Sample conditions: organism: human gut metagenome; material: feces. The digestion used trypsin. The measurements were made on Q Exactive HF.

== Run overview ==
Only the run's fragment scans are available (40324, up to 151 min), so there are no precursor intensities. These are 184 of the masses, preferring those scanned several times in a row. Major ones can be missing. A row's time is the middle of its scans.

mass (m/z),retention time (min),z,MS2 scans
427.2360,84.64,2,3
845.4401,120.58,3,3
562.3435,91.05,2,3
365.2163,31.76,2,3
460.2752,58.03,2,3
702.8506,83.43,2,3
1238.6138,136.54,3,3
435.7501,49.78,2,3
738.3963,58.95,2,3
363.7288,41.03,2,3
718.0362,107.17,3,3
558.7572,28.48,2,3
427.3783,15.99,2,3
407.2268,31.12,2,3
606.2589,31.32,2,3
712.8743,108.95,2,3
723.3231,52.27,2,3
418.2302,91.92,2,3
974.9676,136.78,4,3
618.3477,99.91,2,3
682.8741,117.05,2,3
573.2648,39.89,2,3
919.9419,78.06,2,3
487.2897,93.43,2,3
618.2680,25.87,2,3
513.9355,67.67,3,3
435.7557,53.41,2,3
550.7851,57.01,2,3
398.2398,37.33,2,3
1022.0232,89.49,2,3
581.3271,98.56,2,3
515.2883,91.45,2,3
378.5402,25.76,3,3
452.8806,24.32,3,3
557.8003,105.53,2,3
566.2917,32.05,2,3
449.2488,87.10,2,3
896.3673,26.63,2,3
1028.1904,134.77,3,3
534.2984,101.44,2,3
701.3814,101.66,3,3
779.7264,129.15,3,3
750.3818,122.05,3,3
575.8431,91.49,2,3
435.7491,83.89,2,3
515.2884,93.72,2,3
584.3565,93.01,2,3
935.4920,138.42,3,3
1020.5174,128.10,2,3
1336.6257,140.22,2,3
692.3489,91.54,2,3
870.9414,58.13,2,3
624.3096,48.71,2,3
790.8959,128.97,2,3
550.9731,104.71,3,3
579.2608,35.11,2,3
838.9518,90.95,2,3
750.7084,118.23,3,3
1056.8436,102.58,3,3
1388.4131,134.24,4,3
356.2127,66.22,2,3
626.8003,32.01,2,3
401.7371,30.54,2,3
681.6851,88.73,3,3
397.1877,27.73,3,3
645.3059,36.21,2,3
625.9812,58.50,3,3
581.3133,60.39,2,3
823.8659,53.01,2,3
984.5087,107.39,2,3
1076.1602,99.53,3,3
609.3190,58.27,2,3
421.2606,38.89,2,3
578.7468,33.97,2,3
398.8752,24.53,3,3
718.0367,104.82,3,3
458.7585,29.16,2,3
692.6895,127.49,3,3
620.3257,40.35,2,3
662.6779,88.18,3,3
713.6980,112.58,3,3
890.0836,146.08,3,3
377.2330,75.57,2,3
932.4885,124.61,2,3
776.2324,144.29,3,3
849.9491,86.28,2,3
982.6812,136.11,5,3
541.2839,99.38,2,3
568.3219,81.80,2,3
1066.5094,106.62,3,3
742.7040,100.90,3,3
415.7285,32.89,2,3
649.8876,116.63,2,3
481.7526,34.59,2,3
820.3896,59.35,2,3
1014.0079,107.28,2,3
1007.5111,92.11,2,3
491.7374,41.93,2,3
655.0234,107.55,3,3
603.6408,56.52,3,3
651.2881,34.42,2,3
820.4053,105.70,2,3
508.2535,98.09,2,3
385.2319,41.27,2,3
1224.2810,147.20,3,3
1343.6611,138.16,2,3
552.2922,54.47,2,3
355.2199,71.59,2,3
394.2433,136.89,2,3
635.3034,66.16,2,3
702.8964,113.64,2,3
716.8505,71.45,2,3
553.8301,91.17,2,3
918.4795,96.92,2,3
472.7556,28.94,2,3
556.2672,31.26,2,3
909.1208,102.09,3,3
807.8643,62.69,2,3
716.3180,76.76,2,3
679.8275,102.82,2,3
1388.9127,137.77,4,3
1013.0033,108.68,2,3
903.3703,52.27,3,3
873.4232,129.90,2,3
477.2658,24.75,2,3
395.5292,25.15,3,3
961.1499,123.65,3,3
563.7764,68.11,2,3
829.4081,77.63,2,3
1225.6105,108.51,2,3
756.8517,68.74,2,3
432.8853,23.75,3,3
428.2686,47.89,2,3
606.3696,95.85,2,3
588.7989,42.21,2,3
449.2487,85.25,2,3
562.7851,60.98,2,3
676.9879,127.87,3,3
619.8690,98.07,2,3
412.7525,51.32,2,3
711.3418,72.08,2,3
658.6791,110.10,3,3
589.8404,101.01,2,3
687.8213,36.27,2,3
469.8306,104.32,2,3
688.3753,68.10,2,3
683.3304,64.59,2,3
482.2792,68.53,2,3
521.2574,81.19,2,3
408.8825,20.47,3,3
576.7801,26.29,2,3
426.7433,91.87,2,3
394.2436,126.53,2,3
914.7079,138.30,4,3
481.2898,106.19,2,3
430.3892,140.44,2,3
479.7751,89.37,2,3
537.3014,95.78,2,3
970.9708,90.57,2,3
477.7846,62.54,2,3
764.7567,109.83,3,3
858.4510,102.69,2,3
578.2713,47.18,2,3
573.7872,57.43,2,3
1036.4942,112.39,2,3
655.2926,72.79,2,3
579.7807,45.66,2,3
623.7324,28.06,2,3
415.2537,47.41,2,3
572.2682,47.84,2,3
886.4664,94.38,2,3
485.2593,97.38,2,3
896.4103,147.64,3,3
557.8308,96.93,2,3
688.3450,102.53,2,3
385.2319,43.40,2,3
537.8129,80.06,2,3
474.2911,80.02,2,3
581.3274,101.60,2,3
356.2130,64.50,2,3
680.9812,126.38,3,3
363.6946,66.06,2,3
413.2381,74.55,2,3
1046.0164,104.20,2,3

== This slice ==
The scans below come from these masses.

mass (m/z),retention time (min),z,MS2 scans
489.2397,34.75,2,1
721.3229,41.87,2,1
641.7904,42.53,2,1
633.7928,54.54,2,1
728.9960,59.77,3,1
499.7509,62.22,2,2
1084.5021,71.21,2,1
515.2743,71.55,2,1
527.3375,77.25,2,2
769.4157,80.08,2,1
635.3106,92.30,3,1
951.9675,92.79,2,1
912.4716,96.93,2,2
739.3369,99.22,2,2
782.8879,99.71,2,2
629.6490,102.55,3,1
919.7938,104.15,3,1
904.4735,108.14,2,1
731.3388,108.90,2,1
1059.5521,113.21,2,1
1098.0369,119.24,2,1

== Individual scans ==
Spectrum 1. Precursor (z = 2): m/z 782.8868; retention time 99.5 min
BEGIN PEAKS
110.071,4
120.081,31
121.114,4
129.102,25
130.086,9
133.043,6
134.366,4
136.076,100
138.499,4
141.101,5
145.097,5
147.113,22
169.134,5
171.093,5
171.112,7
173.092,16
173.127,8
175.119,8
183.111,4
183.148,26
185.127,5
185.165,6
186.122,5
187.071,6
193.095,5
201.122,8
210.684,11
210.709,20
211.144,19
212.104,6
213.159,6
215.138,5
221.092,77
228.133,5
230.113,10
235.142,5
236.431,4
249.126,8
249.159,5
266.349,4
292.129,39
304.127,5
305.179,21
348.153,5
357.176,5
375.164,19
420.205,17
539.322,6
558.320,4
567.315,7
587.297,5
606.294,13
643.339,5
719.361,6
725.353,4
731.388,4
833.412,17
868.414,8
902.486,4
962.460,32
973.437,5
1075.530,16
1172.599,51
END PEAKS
Identified fragments: 129.102 y1-H2O; 130.086 y1-NH3; 136.076 Imm-Y; 145.097 AT-CO internal; 147.113 y1; 173.092 AT internal; 183.148 PL-CO internal; 193.095 a2; 211.144 PL internal; 212.104 GAT-H2O internal; 221.092 b2; 228.133 NL internal; 230.113 GAT internal; 292.129 b3; 305.179 y3; 357.176 LEN internal; 375.164 b4-H2O; 420.205 y4; 567.315 PLENL internal; 606.294 y5; 719.361 y6; 833.412 y7; 962.460 y8; 1075.530 y9; 1172.599 y10
Candidates:
  YGATPLENLWDGTK | high

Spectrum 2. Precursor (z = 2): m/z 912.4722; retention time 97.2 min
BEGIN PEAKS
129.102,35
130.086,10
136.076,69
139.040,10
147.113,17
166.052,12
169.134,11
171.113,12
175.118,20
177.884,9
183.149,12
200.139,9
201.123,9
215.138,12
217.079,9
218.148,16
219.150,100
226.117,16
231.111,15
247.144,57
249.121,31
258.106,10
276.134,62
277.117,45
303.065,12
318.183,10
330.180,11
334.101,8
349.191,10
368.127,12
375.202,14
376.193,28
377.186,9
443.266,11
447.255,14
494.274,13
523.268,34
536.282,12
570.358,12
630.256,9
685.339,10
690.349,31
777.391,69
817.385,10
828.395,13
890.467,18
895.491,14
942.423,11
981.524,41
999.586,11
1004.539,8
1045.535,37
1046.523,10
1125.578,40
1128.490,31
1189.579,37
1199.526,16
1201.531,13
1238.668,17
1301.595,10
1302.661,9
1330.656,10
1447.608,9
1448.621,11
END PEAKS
Identified fragments: 129.102 y1-H2O; 130.086 y1-NH3; 147.113 y1; 200.139 y2-H2O; 201.123 y2-NH3; 218.148 y2; 219.150 a2; 247.144 b2; 276.134 AGF internal; 318.183 b3; 375.202 b4; 523.268 y9²⁺; 981.524 y9-CH4SO; 1004.539 b10; 1045.535 y9; 1046.523 y9 isotope; 1125.578 y11-CH4SO; 1189.579 y11; 1238.668 y12-CH4SO; 1302.661 y12
Candidates:
  FVAGFIGSPQM(+15.99)NLIDAK | high

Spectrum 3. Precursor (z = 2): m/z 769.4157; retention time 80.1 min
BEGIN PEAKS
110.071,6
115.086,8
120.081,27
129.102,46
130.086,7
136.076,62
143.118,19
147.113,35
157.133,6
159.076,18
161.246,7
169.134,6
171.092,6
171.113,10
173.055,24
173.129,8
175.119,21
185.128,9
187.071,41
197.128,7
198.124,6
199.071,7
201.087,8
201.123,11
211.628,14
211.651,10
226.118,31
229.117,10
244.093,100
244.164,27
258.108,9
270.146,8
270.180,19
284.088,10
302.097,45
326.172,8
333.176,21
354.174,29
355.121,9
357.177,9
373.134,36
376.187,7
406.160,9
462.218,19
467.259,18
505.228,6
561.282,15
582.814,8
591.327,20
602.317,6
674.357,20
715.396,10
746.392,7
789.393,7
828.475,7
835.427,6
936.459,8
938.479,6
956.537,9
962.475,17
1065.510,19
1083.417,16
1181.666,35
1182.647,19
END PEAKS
Identified fragments: 129.102 y1-H2O; 130.086 y1-NH3; 147.113 y1; 159.076 a2; 187.071 b2; 244.093 b3; 244.164 y2; 354.174 PQQ internal; 357.177 b4; 467.259 LPQQ internal; 582.814 y10-NH3²⁺; 591.327 y10²⁺; 602.317 y5; 715.396 y6; 828.475 y7; 956.537 y8; 1181.666 y10
Candidates:
  DAGLPQQIIEQTPK | high

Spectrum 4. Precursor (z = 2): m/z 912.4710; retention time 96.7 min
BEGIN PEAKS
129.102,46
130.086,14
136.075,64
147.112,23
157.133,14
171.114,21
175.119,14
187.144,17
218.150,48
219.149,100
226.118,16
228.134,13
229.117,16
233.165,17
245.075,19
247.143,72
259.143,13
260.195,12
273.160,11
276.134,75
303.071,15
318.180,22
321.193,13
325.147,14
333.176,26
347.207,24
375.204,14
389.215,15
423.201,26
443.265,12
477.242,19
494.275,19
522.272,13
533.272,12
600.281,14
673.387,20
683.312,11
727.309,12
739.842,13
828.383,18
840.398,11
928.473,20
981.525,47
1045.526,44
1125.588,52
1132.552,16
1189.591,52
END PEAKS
Same precursor as scan 2. Shared peaks include scan 2's b2, b3, b4, y1, y2, y9 and y11.
Identified fragments: 129.102 y1-H2O; 130.086 y1-NH3; 147.112 y1; 218.150 y2; 219.149 a2; 228.134 VAG internal; 247.143 b2; 276.134 AGF internal; 318.180 b3; 333.176 y3; 347.207 a4; 375.204 b4; 389.215 AGFI internal; 494.275 a5; 522.272 b5; 600.281 PQM(+15.99)NL internal; 673.387 y6; 981.525 y9-CH4SO; 1045.526 y9; 1125.588 y11-CH4SO; 1132.552 y10; 1189.591 y11
Candidates:
  FVAGFIGSPQM(+15.99)NLIDAK | high

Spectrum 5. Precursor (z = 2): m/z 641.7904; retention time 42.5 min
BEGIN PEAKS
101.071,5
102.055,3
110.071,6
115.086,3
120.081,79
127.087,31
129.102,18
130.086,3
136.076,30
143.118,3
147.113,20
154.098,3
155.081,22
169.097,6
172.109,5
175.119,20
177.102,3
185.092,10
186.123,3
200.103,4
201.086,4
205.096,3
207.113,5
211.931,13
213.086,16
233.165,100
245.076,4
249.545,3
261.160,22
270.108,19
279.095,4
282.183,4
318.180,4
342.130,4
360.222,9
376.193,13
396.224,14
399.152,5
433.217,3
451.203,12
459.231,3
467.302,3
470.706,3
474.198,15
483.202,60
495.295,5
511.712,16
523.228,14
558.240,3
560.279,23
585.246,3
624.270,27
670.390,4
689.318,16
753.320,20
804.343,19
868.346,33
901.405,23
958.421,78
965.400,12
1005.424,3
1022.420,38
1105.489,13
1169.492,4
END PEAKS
Identified fragments: 102.055 Imm-E; 120.081 Imm-F; 127.087 GP-CO internal; 155.081 GP internal; 175.119 y1; 177.102 FG-CO internal; 185.092 PD-CO internal; 205.096 FG internal; 213.086 PD internal; 233.165 a2; 245.076 DE internal; 261.160 b2; 270.108 GPD internal; 318.180 b3; 342.130 PDE internal; 376.193 y3; 399.152 GPDE internal; 451.203 y8-CH4SO²⁺; 459.231 y4-CH4SO; 474.198 y8-H2O²⁺; 483.202 y8²⁺; 511.712 y9²⁺; 523.228 y4; 560.279 y5-CH4SO; 585.246 y10²⁺; 624.270 y5; 689.318 y6-CH4SO; 753.320 y6; 804.343 y7-CH4SO; 868.346 y7; 901.405 y8-CH4SO; 958.421 y9-CH4SO; 965.400 y8; 1022.420 y9; 1105.489 y10-CH4SO; 1169.492 y10
Candidates:
  IFGPDETM(+15.99)SNR | high

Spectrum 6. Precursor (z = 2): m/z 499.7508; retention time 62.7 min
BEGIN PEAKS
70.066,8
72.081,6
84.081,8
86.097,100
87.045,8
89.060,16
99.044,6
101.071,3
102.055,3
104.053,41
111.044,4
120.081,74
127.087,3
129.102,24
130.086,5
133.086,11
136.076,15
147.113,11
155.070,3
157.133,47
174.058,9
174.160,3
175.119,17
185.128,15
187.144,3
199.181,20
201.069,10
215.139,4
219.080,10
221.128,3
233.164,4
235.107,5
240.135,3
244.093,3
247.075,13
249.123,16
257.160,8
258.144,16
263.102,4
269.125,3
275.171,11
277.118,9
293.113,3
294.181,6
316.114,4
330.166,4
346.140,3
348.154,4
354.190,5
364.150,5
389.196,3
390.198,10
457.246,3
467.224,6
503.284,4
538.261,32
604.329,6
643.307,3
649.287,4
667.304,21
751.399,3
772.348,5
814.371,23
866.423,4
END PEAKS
Identified fragments: 86.097 Imm-L/I; 102.055 Imm-E; 120.081 Imm-F; 136.076 Imm-Y; 157.133 a2; 175.119 y1; 185.128 b2; 235.107 AY internal; 249.123 FE-CO internal; 277.118 FE internal; 293.113 YE internal; 346.140 EAY-H2O internal; 348.154 FEA internal; 364.150 EAY internal; 390.198 LFE internal; 467.224 y3; 538.261 y4; 649.287 y5-H2O; 667.304 y5; 814.371 y6
Candidates:
  ALFEAYER | high

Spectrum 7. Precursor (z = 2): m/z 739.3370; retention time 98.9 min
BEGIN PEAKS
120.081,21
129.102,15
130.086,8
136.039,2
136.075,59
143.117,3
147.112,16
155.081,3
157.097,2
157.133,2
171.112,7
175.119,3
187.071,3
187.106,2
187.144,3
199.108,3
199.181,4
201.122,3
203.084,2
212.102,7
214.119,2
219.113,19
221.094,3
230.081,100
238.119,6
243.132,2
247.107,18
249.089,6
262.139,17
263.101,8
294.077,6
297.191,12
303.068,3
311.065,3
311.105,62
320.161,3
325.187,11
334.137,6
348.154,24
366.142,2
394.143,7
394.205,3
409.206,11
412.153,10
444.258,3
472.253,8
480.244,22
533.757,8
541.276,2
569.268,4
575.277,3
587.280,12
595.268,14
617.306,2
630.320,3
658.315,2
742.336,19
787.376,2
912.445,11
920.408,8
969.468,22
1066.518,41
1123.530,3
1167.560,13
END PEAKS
Identified fragments: 120.081 Imm-F; 129.102 y1-H2O; 130.086 y1-NH3; 136.075 Imm-Y; 143.117 GI-CO internal; 147.112 y1; 155.081 PG internal; 171.112 GI internal; 187.071 DA internal; 199.108 TP internal; 212.102 PGG internal; 219.113 AF internal; 221.094 M(+15.99)T-CO internal; 247.107 b2-CH4SO; 249.089 M(+15.99)T internal; 262.139 y2; 263.101 FD internal; 311.105 b2; 325.187 PGGI internal; 334.137 FDA internal; 348.154 b3-CH4SO; 394.143 b3-H2O; 409.206 y3; 412.153 b3; 472.253 PGGIF internal; 480.244 y4; 533.757 y10²⁺; 575.277 y11-H2O²⁺; 587.280 PGGIFD internal; 595.268 y5; 742.336 y6; 912.445 y8; 969.468 y9; 1066.518 y10; 1167.560 y11
Candidates:
  YM(+15.99)TPGGIFDAFDK | high

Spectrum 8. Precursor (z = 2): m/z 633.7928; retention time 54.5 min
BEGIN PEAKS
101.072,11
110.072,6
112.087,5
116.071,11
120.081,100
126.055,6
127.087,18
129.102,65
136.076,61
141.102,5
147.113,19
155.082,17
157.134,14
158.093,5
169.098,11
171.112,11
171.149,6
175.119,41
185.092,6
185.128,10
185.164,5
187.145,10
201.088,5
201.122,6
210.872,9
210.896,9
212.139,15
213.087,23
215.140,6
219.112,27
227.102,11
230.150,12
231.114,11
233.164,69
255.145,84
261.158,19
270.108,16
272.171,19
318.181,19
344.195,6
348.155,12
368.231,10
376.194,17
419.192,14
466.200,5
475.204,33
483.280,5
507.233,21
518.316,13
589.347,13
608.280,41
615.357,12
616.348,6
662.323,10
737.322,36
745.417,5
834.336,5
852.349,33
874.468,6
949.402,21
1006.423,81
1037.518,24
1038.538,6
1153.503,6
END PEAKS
Relative to scan 5, this peptide measures about 16.00 Da lighter. Recurring here: scan 5's b2, b3, y1 and y3. Moved by the same mass: scan 5's y4 to 507.233, y5 to 608.280, y6 to 737.322, y7 to 852.349, y8 to 949.402.
Identified fragments: 112.087 Imm-R-NH3; 120.081 Imm-F; 127.087 GP-CO internal; 155.082 GP internal; 158.093 y1-NH3; 175.119 y1; 185.092 PD-CO internal; 213.087 PD internal; 233.164 a2; 261.158 b2; 270.108 GPD internal; 318.181 b3; 376.194 y3; 466.200 y8-H2O²⁺; 475.204 y8²⁺; 507.233 y4; 608.280 y5; 737.322 y6; 834.336 y7-H2O; 852.349 y7; 949.402 y8; 1006.423 y9
Candidates:
  IFGPDETMSNR | high

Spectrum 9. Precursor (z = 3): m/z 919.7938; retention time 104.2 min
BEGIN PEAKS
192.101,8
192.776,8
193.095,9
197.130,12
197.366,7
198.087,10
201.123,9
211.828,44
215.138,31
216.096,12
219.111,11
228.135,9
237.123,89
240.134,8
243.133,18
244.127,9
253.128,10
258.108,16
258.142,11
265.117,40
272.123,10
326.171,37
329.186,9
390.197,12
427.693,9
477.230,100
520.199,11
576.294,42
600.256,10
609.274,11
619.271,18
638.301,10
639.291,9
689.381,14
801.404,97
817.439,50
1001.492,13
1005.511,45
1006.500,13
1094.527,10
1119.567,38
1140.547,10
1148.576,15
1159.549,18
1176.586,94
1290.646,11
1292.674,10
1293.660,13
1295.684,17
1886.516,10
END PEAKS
Identified fragments: 197.130 TL-H2O internal; 198.087 NT-H2O internal; 201.123 LS internal; 215.138 TL internal; 216.096 NT internal; 228.135 LN internal; 237.123 a2; 240.134 LSG-H2O internal; 244.127 y2-H2O; 258.142 LSG internal; 265.117 b2; 272.123 DGV internal; 329.186 LNT internal; 390.197 y4; 477.230 y5; 520.199 b5-H2O; 576.294 y6; 619.271 b6-H2O; 689.381 y7; 817.439 y9; 1005.511 y11; 1006.500 y11 isotope; 1119.567 y12; 1159.549 y13-NH3; 1176.586 y13
Candidates:
  TYTDGVSTLSGGLNTLGNSTGALVSGADK as its M+1 isotope | fairly high

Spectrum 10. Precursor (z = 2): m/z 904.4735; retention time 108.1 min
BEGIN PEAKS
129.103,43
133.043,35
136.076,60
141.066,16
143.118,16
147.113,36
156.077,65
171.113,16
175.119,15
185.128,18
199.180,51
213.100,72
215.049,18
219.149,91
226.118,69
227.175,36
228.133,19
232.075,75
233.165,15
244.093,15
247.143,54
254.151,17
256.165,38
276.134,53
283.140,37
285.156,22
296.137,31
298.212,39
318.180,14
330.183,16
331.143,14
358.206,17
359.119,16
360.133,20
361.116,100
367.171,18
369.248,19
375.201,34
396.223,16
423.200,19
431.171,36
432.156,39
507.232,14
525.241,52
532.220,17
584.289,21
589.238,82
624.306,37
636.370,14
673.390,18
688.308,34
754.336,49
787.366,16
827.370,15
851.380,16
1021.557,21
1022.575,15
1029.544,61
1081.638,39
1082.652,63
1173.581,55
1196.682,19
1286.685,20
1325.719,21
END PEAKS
Compared with scan 4, the neutral mass is about 16.00 Da lighter. Recurring here: that scan's b2, b3, b4, y1 and y6. Moved by the same mass: scan 4's y9 to 1029.544, y11 to 1173.581.
Identified fragments: 129.103 y1-H2O; 147.113 y1; 219.149 a2; 247.143 b2; 318.180 b3; 375.201 b4; 673.390 y6; 1029.544 y9; 1173.581 y11; 1286.685 y12
Candidates:
  FVAGFIGSPQMNLIDAK | high

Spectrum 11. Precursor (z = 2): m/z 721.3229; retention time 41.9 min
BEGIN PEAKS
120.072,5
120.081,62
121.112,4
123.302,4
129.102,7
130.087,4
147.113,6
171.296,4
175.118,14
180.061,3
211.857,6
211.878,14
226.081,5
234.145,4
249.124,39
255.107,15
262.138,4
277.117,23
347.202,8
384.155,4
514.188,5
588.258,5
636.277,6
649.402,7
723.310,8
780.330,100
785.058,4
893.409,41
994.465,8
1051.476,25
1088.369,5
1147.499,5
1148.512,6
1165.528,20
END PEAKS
Identified fragments: 120.081 Imm-F; 175.118 y1; 249.124 a2; 277.117 b2; 347.202 y3; 636.277 y5; 723.310 y6; 780.330 y7; 893.409 y8; 994.465 y9; 1051.476 y10; 1147.499 y11-H2O; 1148.512 y11-H2O isotope; 1165.528 y11
Candidates:
  FENGTIGSC(+57.02)EATR | high

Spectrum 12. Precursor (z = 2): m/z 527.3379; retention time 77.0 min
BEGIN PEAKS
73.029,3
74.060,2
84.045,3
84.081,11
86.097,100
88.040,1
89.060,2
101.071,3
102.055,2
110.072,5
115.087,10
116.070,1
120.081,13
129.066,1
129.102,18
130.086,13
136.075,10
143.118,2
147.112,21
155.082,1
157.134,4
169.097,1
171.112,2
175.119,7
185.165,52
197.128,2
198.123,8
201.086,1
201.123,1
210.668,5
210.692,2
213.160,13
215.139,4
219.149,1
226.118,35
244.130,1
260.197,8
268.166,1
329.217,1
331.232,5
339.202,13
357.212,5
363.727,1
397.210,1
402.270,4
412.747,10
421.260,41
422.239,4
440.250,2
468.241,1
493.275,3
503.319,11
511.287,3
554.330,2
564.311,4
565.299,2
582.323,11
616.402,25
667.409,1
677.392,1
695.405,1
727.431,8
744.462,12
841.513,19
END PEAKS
Identified fragments: 74.060 Imm-T; 84.045 Imm-Q-NH3; 84.081 Imm-K-NH3; 86.097 Imm-L/I; 101.071 Imm-Q; 129.102 y1-H2O; 130.086 y1-NH3; 147.112 y1; 185.165 a2; 197.128 VP internal; 198.123 PQ-CO internal; 213.160 b2; 215.139 LT internal; 226.118 PQ internal; 244.130 TAA internal; 260.197 y2; 331.232 y3; 339.202 PQL internal; 357.212 LTAA internal; 363.727 y7-H2O²⁺; 402.270 y4; 412.747 y8-NH3²⁺; 421.260 y8²⁺; 440.250 PQLT internal; 503.319 y5; 511.287 PQLTA internal; 582.323 PQLTAA internal; 616.402 y6; 727.431 y7-NH3; 744.462 y7; 841.513 y8
Candidates:
  IVPQLTAALK | high

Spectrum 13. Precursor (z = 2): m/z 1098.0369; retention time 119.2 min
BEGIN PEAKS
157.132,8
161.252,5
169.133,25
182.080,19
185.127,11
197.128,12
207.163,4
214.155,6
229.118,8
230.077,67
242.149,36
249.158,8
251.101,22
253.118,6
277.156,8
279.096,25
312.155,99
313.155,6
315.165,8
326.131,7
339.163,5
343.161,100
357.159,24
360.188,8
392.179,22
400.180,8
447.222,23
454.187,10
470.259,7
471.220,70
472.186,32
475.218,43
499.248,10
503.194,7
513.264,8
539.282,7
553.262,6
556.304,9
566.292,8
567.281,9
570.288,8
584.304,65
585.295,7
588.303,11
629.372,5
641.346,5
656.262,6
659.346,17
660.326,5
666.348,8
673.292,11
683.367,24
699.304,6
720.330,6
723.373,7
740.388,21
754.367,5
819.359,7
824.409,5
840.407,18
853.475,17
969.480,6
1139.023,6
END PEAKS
Identified fragments: 157.132 LA-CO internal; 169.133 PV-CO internal; 182.080 y1; 185.127 LA internal; 197.128 PV internal; 214.155 IQ-CO internal; 229.118 DI internal; 230.077 b2; 242.149 IQ internal; 249.158 YL-CO internal; 251.101 DY-CO internal; 253.118 y2; 277.156 YL internal; 279.096 DY internal; 312.155 PVD internal; 313.155 PVD internal isotope; 315.165 a3; 326.131 b3-NH3; 343.161 b3; 357.159 C(+57.02)PV internal; 392.179 DYL internal; 400.180 GIND internal; 454.187 b4-NH3; 470.259 DIQI internal; 471.220 b4; 472.186 C(+57.02)PVD internal; 475.218 PVDY internal; 503.194 NDLC(+57.02) internal; 556.304 a5; 566.292 b5-H2O; 567.281 b5-NH3; 584.304 b5; 588.303 PVDYL internal; 659.346 PVDYLA internal; 666.348 b6-NH3; 683.367 b6; 723.373 b7-NH3; 740.388 b7; 840.407 y7; 853.475 b8
Candidates:
  NDIQIVGINDLC(+57.02)PVDYLAY | high

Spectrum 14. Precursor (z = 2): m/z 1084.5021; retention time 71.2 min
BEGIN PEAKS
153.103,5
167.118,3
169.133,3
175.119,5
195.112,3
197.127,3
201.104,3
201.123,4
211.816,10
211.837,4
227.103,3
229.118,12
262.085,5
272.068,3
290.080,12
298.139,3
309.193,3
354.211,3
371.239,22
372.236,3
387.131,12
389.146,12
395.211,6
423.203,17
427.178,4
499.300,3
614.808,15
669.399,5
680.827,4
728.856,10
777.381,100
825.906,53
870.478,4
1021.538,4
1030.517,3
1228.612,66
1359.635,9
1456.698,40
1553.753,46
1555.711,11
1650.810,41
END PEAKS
Identified fragments: 167.118 PP-CO internal; 169.133 PV-CO internal; 175.119 y1; 195.112 PP internal; 197.127 PV internal; 201.123 a2; 227.103 EP internal; 229.118 b2; 262.085 TC(+57.02) internal; 272.068 EC(+57.02)-H2O internal; 290.080 EC(+57.02) internal; 354.211 y3-NH3; 371.239 y3; 372.236 y3 isotope; 387.131 C(+57.02)EP internal; 389.146 b3; 423.203 PPPM internal; 499.300 y4; 614.808 y11²⁺; 669.399 y6; 728.856 y13²⁺; 777.381 y14²⁺; 825.906 y15²⁺; 870.478 y8; 1030.517 y9; 1228.612 y11; 1359.635 y12; 1456.698 y13; 1553.753 y14; 1650.810 y15
Candidates:
  VEC(+57.02)EPPPMPTC(+57.02)SNGLQPVR | high

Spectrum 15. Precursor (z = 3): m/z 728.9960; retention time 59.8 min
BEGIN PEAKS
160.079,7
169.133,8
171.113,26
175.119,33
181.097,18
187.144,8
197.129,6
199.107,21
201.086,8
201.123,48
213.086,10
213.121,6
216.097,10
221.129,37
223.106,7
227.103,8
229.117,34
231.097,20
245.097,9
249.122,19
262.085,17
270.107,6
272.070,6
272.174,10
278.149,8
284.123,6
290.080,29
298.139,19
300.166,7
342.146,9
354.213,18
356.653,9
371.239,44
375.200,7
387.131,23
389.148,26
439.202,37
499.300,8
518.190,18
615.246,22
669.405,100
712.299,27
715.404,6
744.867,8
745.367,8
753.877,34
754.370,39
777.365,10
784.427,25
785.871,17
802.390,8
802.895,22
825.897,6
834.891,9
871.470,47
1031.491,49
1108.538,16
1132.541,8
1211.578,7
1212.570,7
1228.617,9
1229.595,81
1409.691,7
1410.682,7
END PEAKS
Against scan 14, the neutral mass is about 16.98 Da heavier. The peaks in common include that scan's b2, b3, y1, y3, y4 and y6. Shifted by that mass, divided by the ion's charge: scan 14's y14²⁺ to 785.871.
Identified fragments: 169.133 PV-CO internal; 171.113 GL internal; 175.119 y1; 181.097 PT-H2O internal; 197.129 PV internal; 199.107 PT internal; 201.123 a2; 227.103 EP internal; 229.117 b2; 245.097 PM(+15.99) internal; 262.085 TC(+57.02) internal; 272.070 EC(+57.02)-H2O internal; 290.080 EC(+57.02) internal; 342.146 PPM(+15.99) internal; 354.213 y3-NH3; 371.239 y3; 387.131 C(+57.02)EP internal; 389.148 b3; 439.202 PPPM(+15.99) internal; 499.300 y4; 518.190 b4; 615.246 b5; 669.405 y6; 712.299 b6; 753.877 y14-CH4SO²⁺; 754.370 y14-CH4SO²⁺ isotope; 777.365 y14-NH3²⁺; 784.427 y7; 785.871 y14²⁺; 825.897 y15-NH3²⁺; 871.470 y8; 1031.491 y9; 1132.541 y10; 1211.578 y11-H2O; 1212.570 y11-NH3; 1229.595 y11; 1409.691 y13-CH4SO; 1410.682 y13-CH4SO isotope
Candidates:
  VEC(+57.02)EPPPM(+15.99)PTC(+57.02)SN(+0.98)GLQPVR | medium
  VEC(+57.02)EPPP(+15.99)MPTC(+57.02)SN(+0.98)GLQPVR | very low

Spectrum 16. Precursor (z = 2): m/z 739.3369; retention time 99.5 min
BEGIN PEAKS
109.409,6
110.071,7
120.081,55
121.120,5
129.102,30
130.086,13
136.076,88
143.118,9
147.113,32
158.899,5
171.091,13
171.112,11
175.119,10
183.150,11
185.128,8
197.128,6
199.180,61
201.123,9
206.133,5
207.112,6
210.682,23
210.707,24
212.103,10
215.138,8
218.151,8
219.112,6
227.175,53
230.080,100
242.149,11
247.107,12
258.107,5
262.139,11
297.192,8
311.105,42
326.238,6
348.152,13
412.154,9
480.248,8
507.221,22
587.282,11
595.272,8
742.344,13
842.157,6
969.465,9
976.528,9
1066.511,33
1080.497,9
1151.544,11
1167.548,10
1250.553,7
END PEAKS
Same precursor as scan 7. The peaks in common include that scan's b3, y1, y2, y4, y5, y6, y9 and y10.
Identified fragments: 120.081 Imm-F; 129.102 y1-H2O; 130.086 y1-NH3; 136.076 Imm-Y; 147.113 y1; 212.103 PGG internal; 247.107 b2-CH4SO; 262.139 y2; 311.105 b2; 348.152 b3-CH4SO; 412.154 b3; 480.248 y4; 587.282 PGGIFD internal; 595.272 y5; 742.344 y6; 969.465 y9; 1066.511 y10
Candidates:
  YM(+15.99)TPGGIFDAFDK | high

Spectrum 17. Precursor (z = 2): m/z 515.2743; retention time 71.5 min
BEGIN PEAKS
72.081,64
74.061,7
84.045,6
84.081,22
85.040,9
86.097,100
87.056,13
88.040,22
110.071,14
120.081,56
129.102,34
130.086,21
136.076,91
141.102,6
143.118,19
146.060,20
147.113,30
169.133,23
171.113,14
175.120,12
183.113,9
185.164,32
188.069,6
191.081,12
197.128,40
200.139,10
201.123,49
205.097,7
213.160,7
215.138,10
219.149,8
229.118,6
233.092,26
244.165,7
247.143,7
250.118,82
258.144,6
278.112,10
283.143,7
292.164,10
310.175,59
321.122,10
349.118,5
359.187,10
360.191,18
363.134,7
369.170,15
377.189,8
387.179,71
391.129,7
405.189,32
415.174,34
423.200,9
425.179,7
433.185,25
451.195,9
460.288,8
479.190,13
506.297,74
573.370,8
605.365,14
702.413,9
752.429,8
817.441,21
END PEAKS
Identified fragments: 72.081 Imm-V; 84.081 Imm-K-NH3; 87.056 a1; 120.081 Imm-F; 129.102 y1-H2O; 130.086 y1-NH3; 136.076 Imm-Y; 147.113 y1; 250.118 a2; 278.112 b2; 292.164 y2-H2O; 310.175 y2; 360.191 PVY internal; 425.179 b3; 506.297 y4; 605.365 y5; 752.429 y6
Candidates:
  NYFVPVYK | high

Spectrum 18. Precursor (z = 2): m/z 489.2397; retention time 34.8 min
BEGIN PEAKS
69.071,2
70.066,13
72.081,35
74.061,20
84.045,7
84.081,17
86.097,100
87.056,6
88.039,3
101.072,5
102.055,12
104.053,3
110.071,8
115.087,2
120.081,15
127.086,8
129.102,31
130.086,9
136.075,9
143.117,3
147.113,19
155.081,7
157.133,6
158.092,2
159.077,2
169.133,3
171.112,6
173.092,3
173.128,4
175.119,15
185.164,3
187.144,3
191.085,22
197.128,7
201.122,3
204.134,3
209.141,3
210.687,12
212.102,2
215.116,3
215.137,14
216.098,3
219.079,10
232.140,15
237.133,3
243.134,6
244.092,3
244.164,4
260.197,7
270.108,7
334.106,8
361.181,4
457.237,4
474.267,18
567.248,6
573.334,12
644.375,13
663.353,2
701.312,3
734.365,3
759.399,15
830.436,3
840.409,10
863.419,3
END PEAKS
Identified fragments: 72.081 Imm-V; 84.045 Imm-E-H2O; 86.097 Imm-L/I; 88.039 Imm-D; 102.055 Imm-E; 104.053 Imm-M; 143.117 AV-CO internal; 155.081 b2-CH4SO; 158.092 y1-NH3; 171.112 AV internal; 175.119 y1; 191.085 a2; 215.116 y2-NH3; 215.137 IE-CO internal; 219.079 b2; 232.140 y2; 243.134 IE internal; 270.108 b3-CH4SO; 334.106 b3; 361.181 y3; 457.237 y4-NH3; 474.267 y4; 573.334 y5; 644.375 y6; 759.399 y7; 830.436 y8
Candidates:
  M(+15.99)ADAVIEGR | high

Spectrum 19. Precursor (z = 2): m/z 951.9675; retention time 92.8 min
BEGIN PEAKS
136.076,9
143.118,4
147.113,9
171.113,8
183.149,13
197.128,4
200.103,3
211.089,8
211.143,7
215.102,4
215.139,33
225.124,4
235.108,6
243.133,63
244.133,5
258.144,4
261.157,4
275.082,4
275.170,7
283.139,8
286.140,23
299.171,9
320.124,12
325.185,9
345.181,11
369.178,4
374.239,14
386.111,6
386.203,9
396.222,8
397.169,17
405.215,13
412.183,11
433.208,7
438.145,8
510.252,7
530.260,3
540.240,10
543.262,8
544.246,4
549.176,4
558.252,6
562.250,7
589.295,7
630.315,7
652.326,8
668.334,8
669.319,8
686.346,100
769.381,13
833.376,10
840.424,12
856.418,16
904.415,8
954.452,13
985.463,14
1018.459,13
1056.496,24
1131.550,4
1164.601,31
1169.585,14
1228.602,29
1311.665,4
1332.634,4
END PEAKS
Identified fragments: 143.118 IG-CO internal; 147.113 y1; 171.113 IG internal; 183.149 PI-CO internal; 211.143 PI internal; 215.139 a2; 225.124 b2-H2O; 243.133 b2; 244.133 b2 isotope; 258.144 y2-NH3; 275.170 y2; 283.139 PGQ internal; 286.140 IGD internal; 299.171 INA internal; 320.124 GDF internal; 325.185 PIN internal; 386.203 y3-H2O; 396.222 PINA internal; 412.183 PGQE internal; 433.208 IGDF internal; 510.252 b5-H2O; 540.240 PGQEQ internal; 543.262 PINAM(+15.99) internal; 589.295 y5; 668.334 y6-H2O; 669.319 y6-NH3; 686.346 y6; 769.381 y7-CH4SO; 833.376 y7; 840.424 y8-CH4SO; 904.415 y8; 954.452 y9-CH4SO; 1018.459 y9; 1131.550 y10; 1164.601 y11-CH4SO; 1228.602 y11; 1311.665 y12-CH4SO
Candidates:
  LEIGDFPINAM(+15.99)PGQEQK | high

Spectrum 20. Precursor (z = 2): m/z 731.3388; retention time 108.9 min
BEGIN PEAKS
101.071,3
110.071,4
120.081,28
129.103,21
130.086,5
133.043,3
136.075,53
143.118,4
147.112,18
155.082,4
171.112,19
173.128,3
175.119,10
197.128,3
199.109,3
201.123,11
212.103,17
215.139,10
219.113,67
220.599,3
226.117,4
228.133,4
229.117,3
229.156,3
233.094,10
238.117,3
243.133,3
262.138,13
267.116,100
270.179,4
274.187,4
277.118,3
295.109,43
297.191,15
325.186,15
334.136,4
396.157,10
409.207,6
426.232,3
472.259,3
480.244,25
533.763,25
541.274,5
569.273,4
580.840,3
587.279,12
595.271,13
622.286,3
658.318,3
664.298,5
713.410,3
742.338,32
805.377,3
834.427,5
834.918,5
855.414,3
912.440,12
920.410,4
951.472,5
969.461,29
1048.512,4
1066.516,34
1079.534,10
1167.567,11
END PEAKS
Compared with scan 16, this peptide measures about 16.00 Da lighter. Shared peaks include scan 16's y1, y2, y4, y5, y6, y9 and y10. Shifted by that mass: scan 16's b2 to 295.109, b3 to 396.157.
Identified fragments: 120.081 Imm-F; 129.103 y1-H2O; 130.086 y1-NH3; 136.075 Imm-Y; 143.118 GI-CO internal; 147.112 y1; 155.082 PG internal; 171.112 GI internal; 199.109 TP internal; 212.103 PGG internal; 219.113 AF internal; 228.133 GGI internal; 233.094 MT internal; 262.138 y2; 267.116 a2; 295.109 b2; 325.186 PGGI internal; 334.136 FDA internal; 396.157 b3; 409.207 y3; 472.259 PGGIF internal; 480.244 y4; 533.763 y10²⁺; 587.279 PGGIFD internal; 595.271 y5; 742.338 y6; 855.414 y7; 912.440 y8; 969.461 y9; 1048.512 y10-H2O; 1066.516 y10; 1167.567 y11
Candidates:
  YMTPGGIFDAFDK | high

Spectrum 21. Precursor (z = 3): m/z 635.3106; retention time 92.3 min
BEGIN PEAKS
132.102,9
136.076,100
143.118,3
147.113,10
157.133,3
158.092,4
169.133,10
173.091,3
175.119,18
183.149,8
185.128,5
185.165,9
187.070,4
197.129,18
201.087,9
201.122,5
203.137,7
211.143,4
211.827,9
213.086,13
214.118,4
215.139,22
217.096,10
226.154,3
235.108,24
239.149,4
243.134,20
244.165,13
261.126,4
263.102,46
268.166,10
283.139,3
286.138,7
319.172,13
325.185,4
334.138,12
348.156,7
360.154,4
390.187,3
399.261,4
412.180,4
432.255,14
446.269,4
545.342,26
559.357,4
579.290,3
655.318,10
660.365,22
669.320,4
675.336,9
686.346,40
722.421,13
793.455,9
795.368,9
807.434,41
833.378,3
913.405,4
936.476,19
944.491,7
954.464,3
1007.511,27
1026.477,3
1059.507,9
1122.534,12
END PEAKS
Against scan 19, this peptide measures about 0.99 Da heavier. Recurring here: scan 19's b2, y1, y6 and y7.
Identified fragments: 147.113 y1; 215.139 a2; 243.134 b2; 669.320 y6-NH3; 675.336 b6; 686.346 y6; 833.378 y7
Candidates:
  LEIGDFPIN(+0.98)AM(+15.99)PGQEQK | low
  LEIGDFPINAM(+15.99)PGQEQK as its M+1 isotope | very low

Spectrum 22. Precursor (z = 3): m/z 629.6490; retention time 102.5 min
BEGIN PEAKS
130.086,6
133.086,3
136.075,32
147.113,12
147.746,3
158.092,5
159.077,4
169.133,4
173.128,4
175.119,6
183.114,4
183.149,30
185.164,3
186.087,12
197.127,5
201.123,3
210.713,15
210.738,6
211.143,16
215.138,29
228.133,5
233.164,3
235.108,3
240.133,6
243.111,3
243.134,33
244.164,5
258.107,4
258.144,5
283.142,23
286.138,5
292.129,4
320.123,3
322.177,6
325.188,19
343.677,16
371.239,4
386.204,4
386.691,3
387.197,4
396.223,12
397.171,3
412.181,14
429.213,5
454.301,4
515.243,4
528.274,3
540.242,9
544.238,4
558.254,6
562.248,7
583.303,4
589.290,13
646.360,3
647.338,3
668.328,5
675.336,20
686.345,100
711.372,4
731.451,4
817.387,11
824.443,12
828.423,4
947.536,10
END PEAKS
Relative to scan 19, this peptide measures about 16.00 Da lighter. Shared peaks include that scan's b2, y1, y5 and y6. Shifted by that mass: scan 19's y7 to 817.387.
Identified fragments: 130.086 y1-NH3; 147.113 y1; 158.092 NA-CO internal; 183.149 PI-CO internal; 186.087 NA internal; 211.143 PI internal; 215.138 a2; 228.133 IN internal; 243.134 b2; 258.107 QE internal; 258.144 y2-NH3; 283.142 PGQ internal; 286.138 IGD internal; 320.123 GDF internal; 325.188 PIN internal; 343.677 y6²⁺; 386.204 y3-H2O; 396.223 PINA internal; 412.181 PGQE internal; 515.243 y4-NH3; 540.242 PGQEQ internal; 589.290 y5; 647.338 a6; 675.336 b6; 686.345 y6; 817.387 y7
Candidates:
  LEIGDFPINAMPGQEQK | fairly high

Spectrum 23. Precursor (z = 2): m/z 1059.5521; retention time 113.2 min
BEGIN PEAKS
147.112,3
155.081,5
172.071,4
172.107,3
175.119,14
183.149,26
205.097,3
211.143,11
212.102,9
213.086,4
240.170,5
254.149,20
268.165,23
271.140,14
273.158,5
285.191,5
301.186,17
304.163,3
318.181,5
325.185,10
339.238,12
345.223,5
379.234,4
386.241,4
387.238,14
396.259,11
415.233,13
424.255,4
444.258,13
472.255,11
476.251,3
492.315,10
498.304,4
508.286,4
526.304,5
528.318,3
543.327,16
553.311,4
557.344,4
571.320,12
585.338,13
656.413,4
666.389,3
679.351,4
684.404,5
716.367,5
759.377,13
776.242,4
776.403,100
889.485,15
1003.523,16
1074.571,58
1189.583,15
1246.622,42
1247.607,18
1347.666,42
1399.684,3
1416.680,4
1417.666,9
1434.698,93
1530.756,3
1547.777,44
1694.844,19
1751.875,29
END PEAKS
Identified fragments: 155.081 GP internal; 172.071 GN internal; 175.119 y1; 183.149 PL-CO internal; 205.097 GF internal; 211.143 PL internal; 254.149 b3; 268.165 GPL internal; 318.181 LGF internal; 325.185 NLP internal; 345.223 y3; 396.259 a5; 415.233 PLGF internal; 424.255 b5; 508.286 y4; 528.318 PLGFL internal; 543.327 a6; 553.311 b6-H2O; 571.320 b6; 656.413 a7; 666.389 b7-H2O; 679.351 y6; 684.404 b7; 759.377 y7-NH3; 776.403 y7; 889.485 y8; 1003.523 y9; 1074.571 y10; 1189.583 y11; 1246.622 y12; 1247.607 y12 isotope; 1347.666 y13; 1416.680 y14-H2O; 1417.666 y14-NH3; 1434.698 y14; 1530.756 y15-NH3; 1547.777 y15; 1694.844 y16; 1751.875 y17
Candidates:
  VGPLGFLSTGDANLPGNYGLR | high

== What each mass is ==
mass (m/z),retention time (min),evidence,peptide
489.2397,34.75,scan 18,M(+15.99)ADAVIEGR
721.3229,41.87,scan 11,FENGTIGSC(+57.02)EATR
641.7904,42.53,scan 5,IFGPDETM(+15.99)SNR
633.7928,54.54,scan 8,IFGPDETMSNR
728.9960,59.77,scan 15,VEC(+57.02)EPPPM(+15.99)PTC(+57.02)SN(+0.98)GLQPVR (site uncertain)
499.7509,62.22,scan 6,ALFEAYER
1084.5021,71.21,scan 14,VEC(+57.02)EPPPMPTC(+57.02)SNGLQPVR
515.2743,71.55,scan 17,NYFVPVYK
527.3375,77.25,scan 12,IVPQLTAALK
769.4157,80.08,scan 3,DAGLPQQIIEQTPK
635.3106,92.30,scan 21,LEIGDFPIN(+0.98)AM(+15.99)PGQEQK (uncertain)
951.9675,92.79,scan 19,LEIGDFPINAM(+15.99)PGQEQK
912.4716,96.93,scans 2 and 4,FVAGFIGSPQM(+15.99)NLIDAK
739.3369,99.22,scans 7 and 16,YM(+15.99)TPGGIFDAFDK
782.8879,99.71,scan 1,YGATPLENLWDGTK
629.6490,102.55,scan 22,LEIGDFPINAMPGQEQK
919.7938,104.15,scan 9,TYTDGVSTLSGGLNTLGNSTGALVSGADK as its M+1 isotope
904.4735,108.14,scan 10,FVAGFIGSPQMNLIDAK
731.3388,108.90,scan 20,YMTPGGIFDAFDK
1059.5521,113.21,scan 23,VGPLGFLSTGDANLPGNYGLR
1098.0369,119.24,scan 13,NDIQIVGINDLC(+57.02)PVDYLAY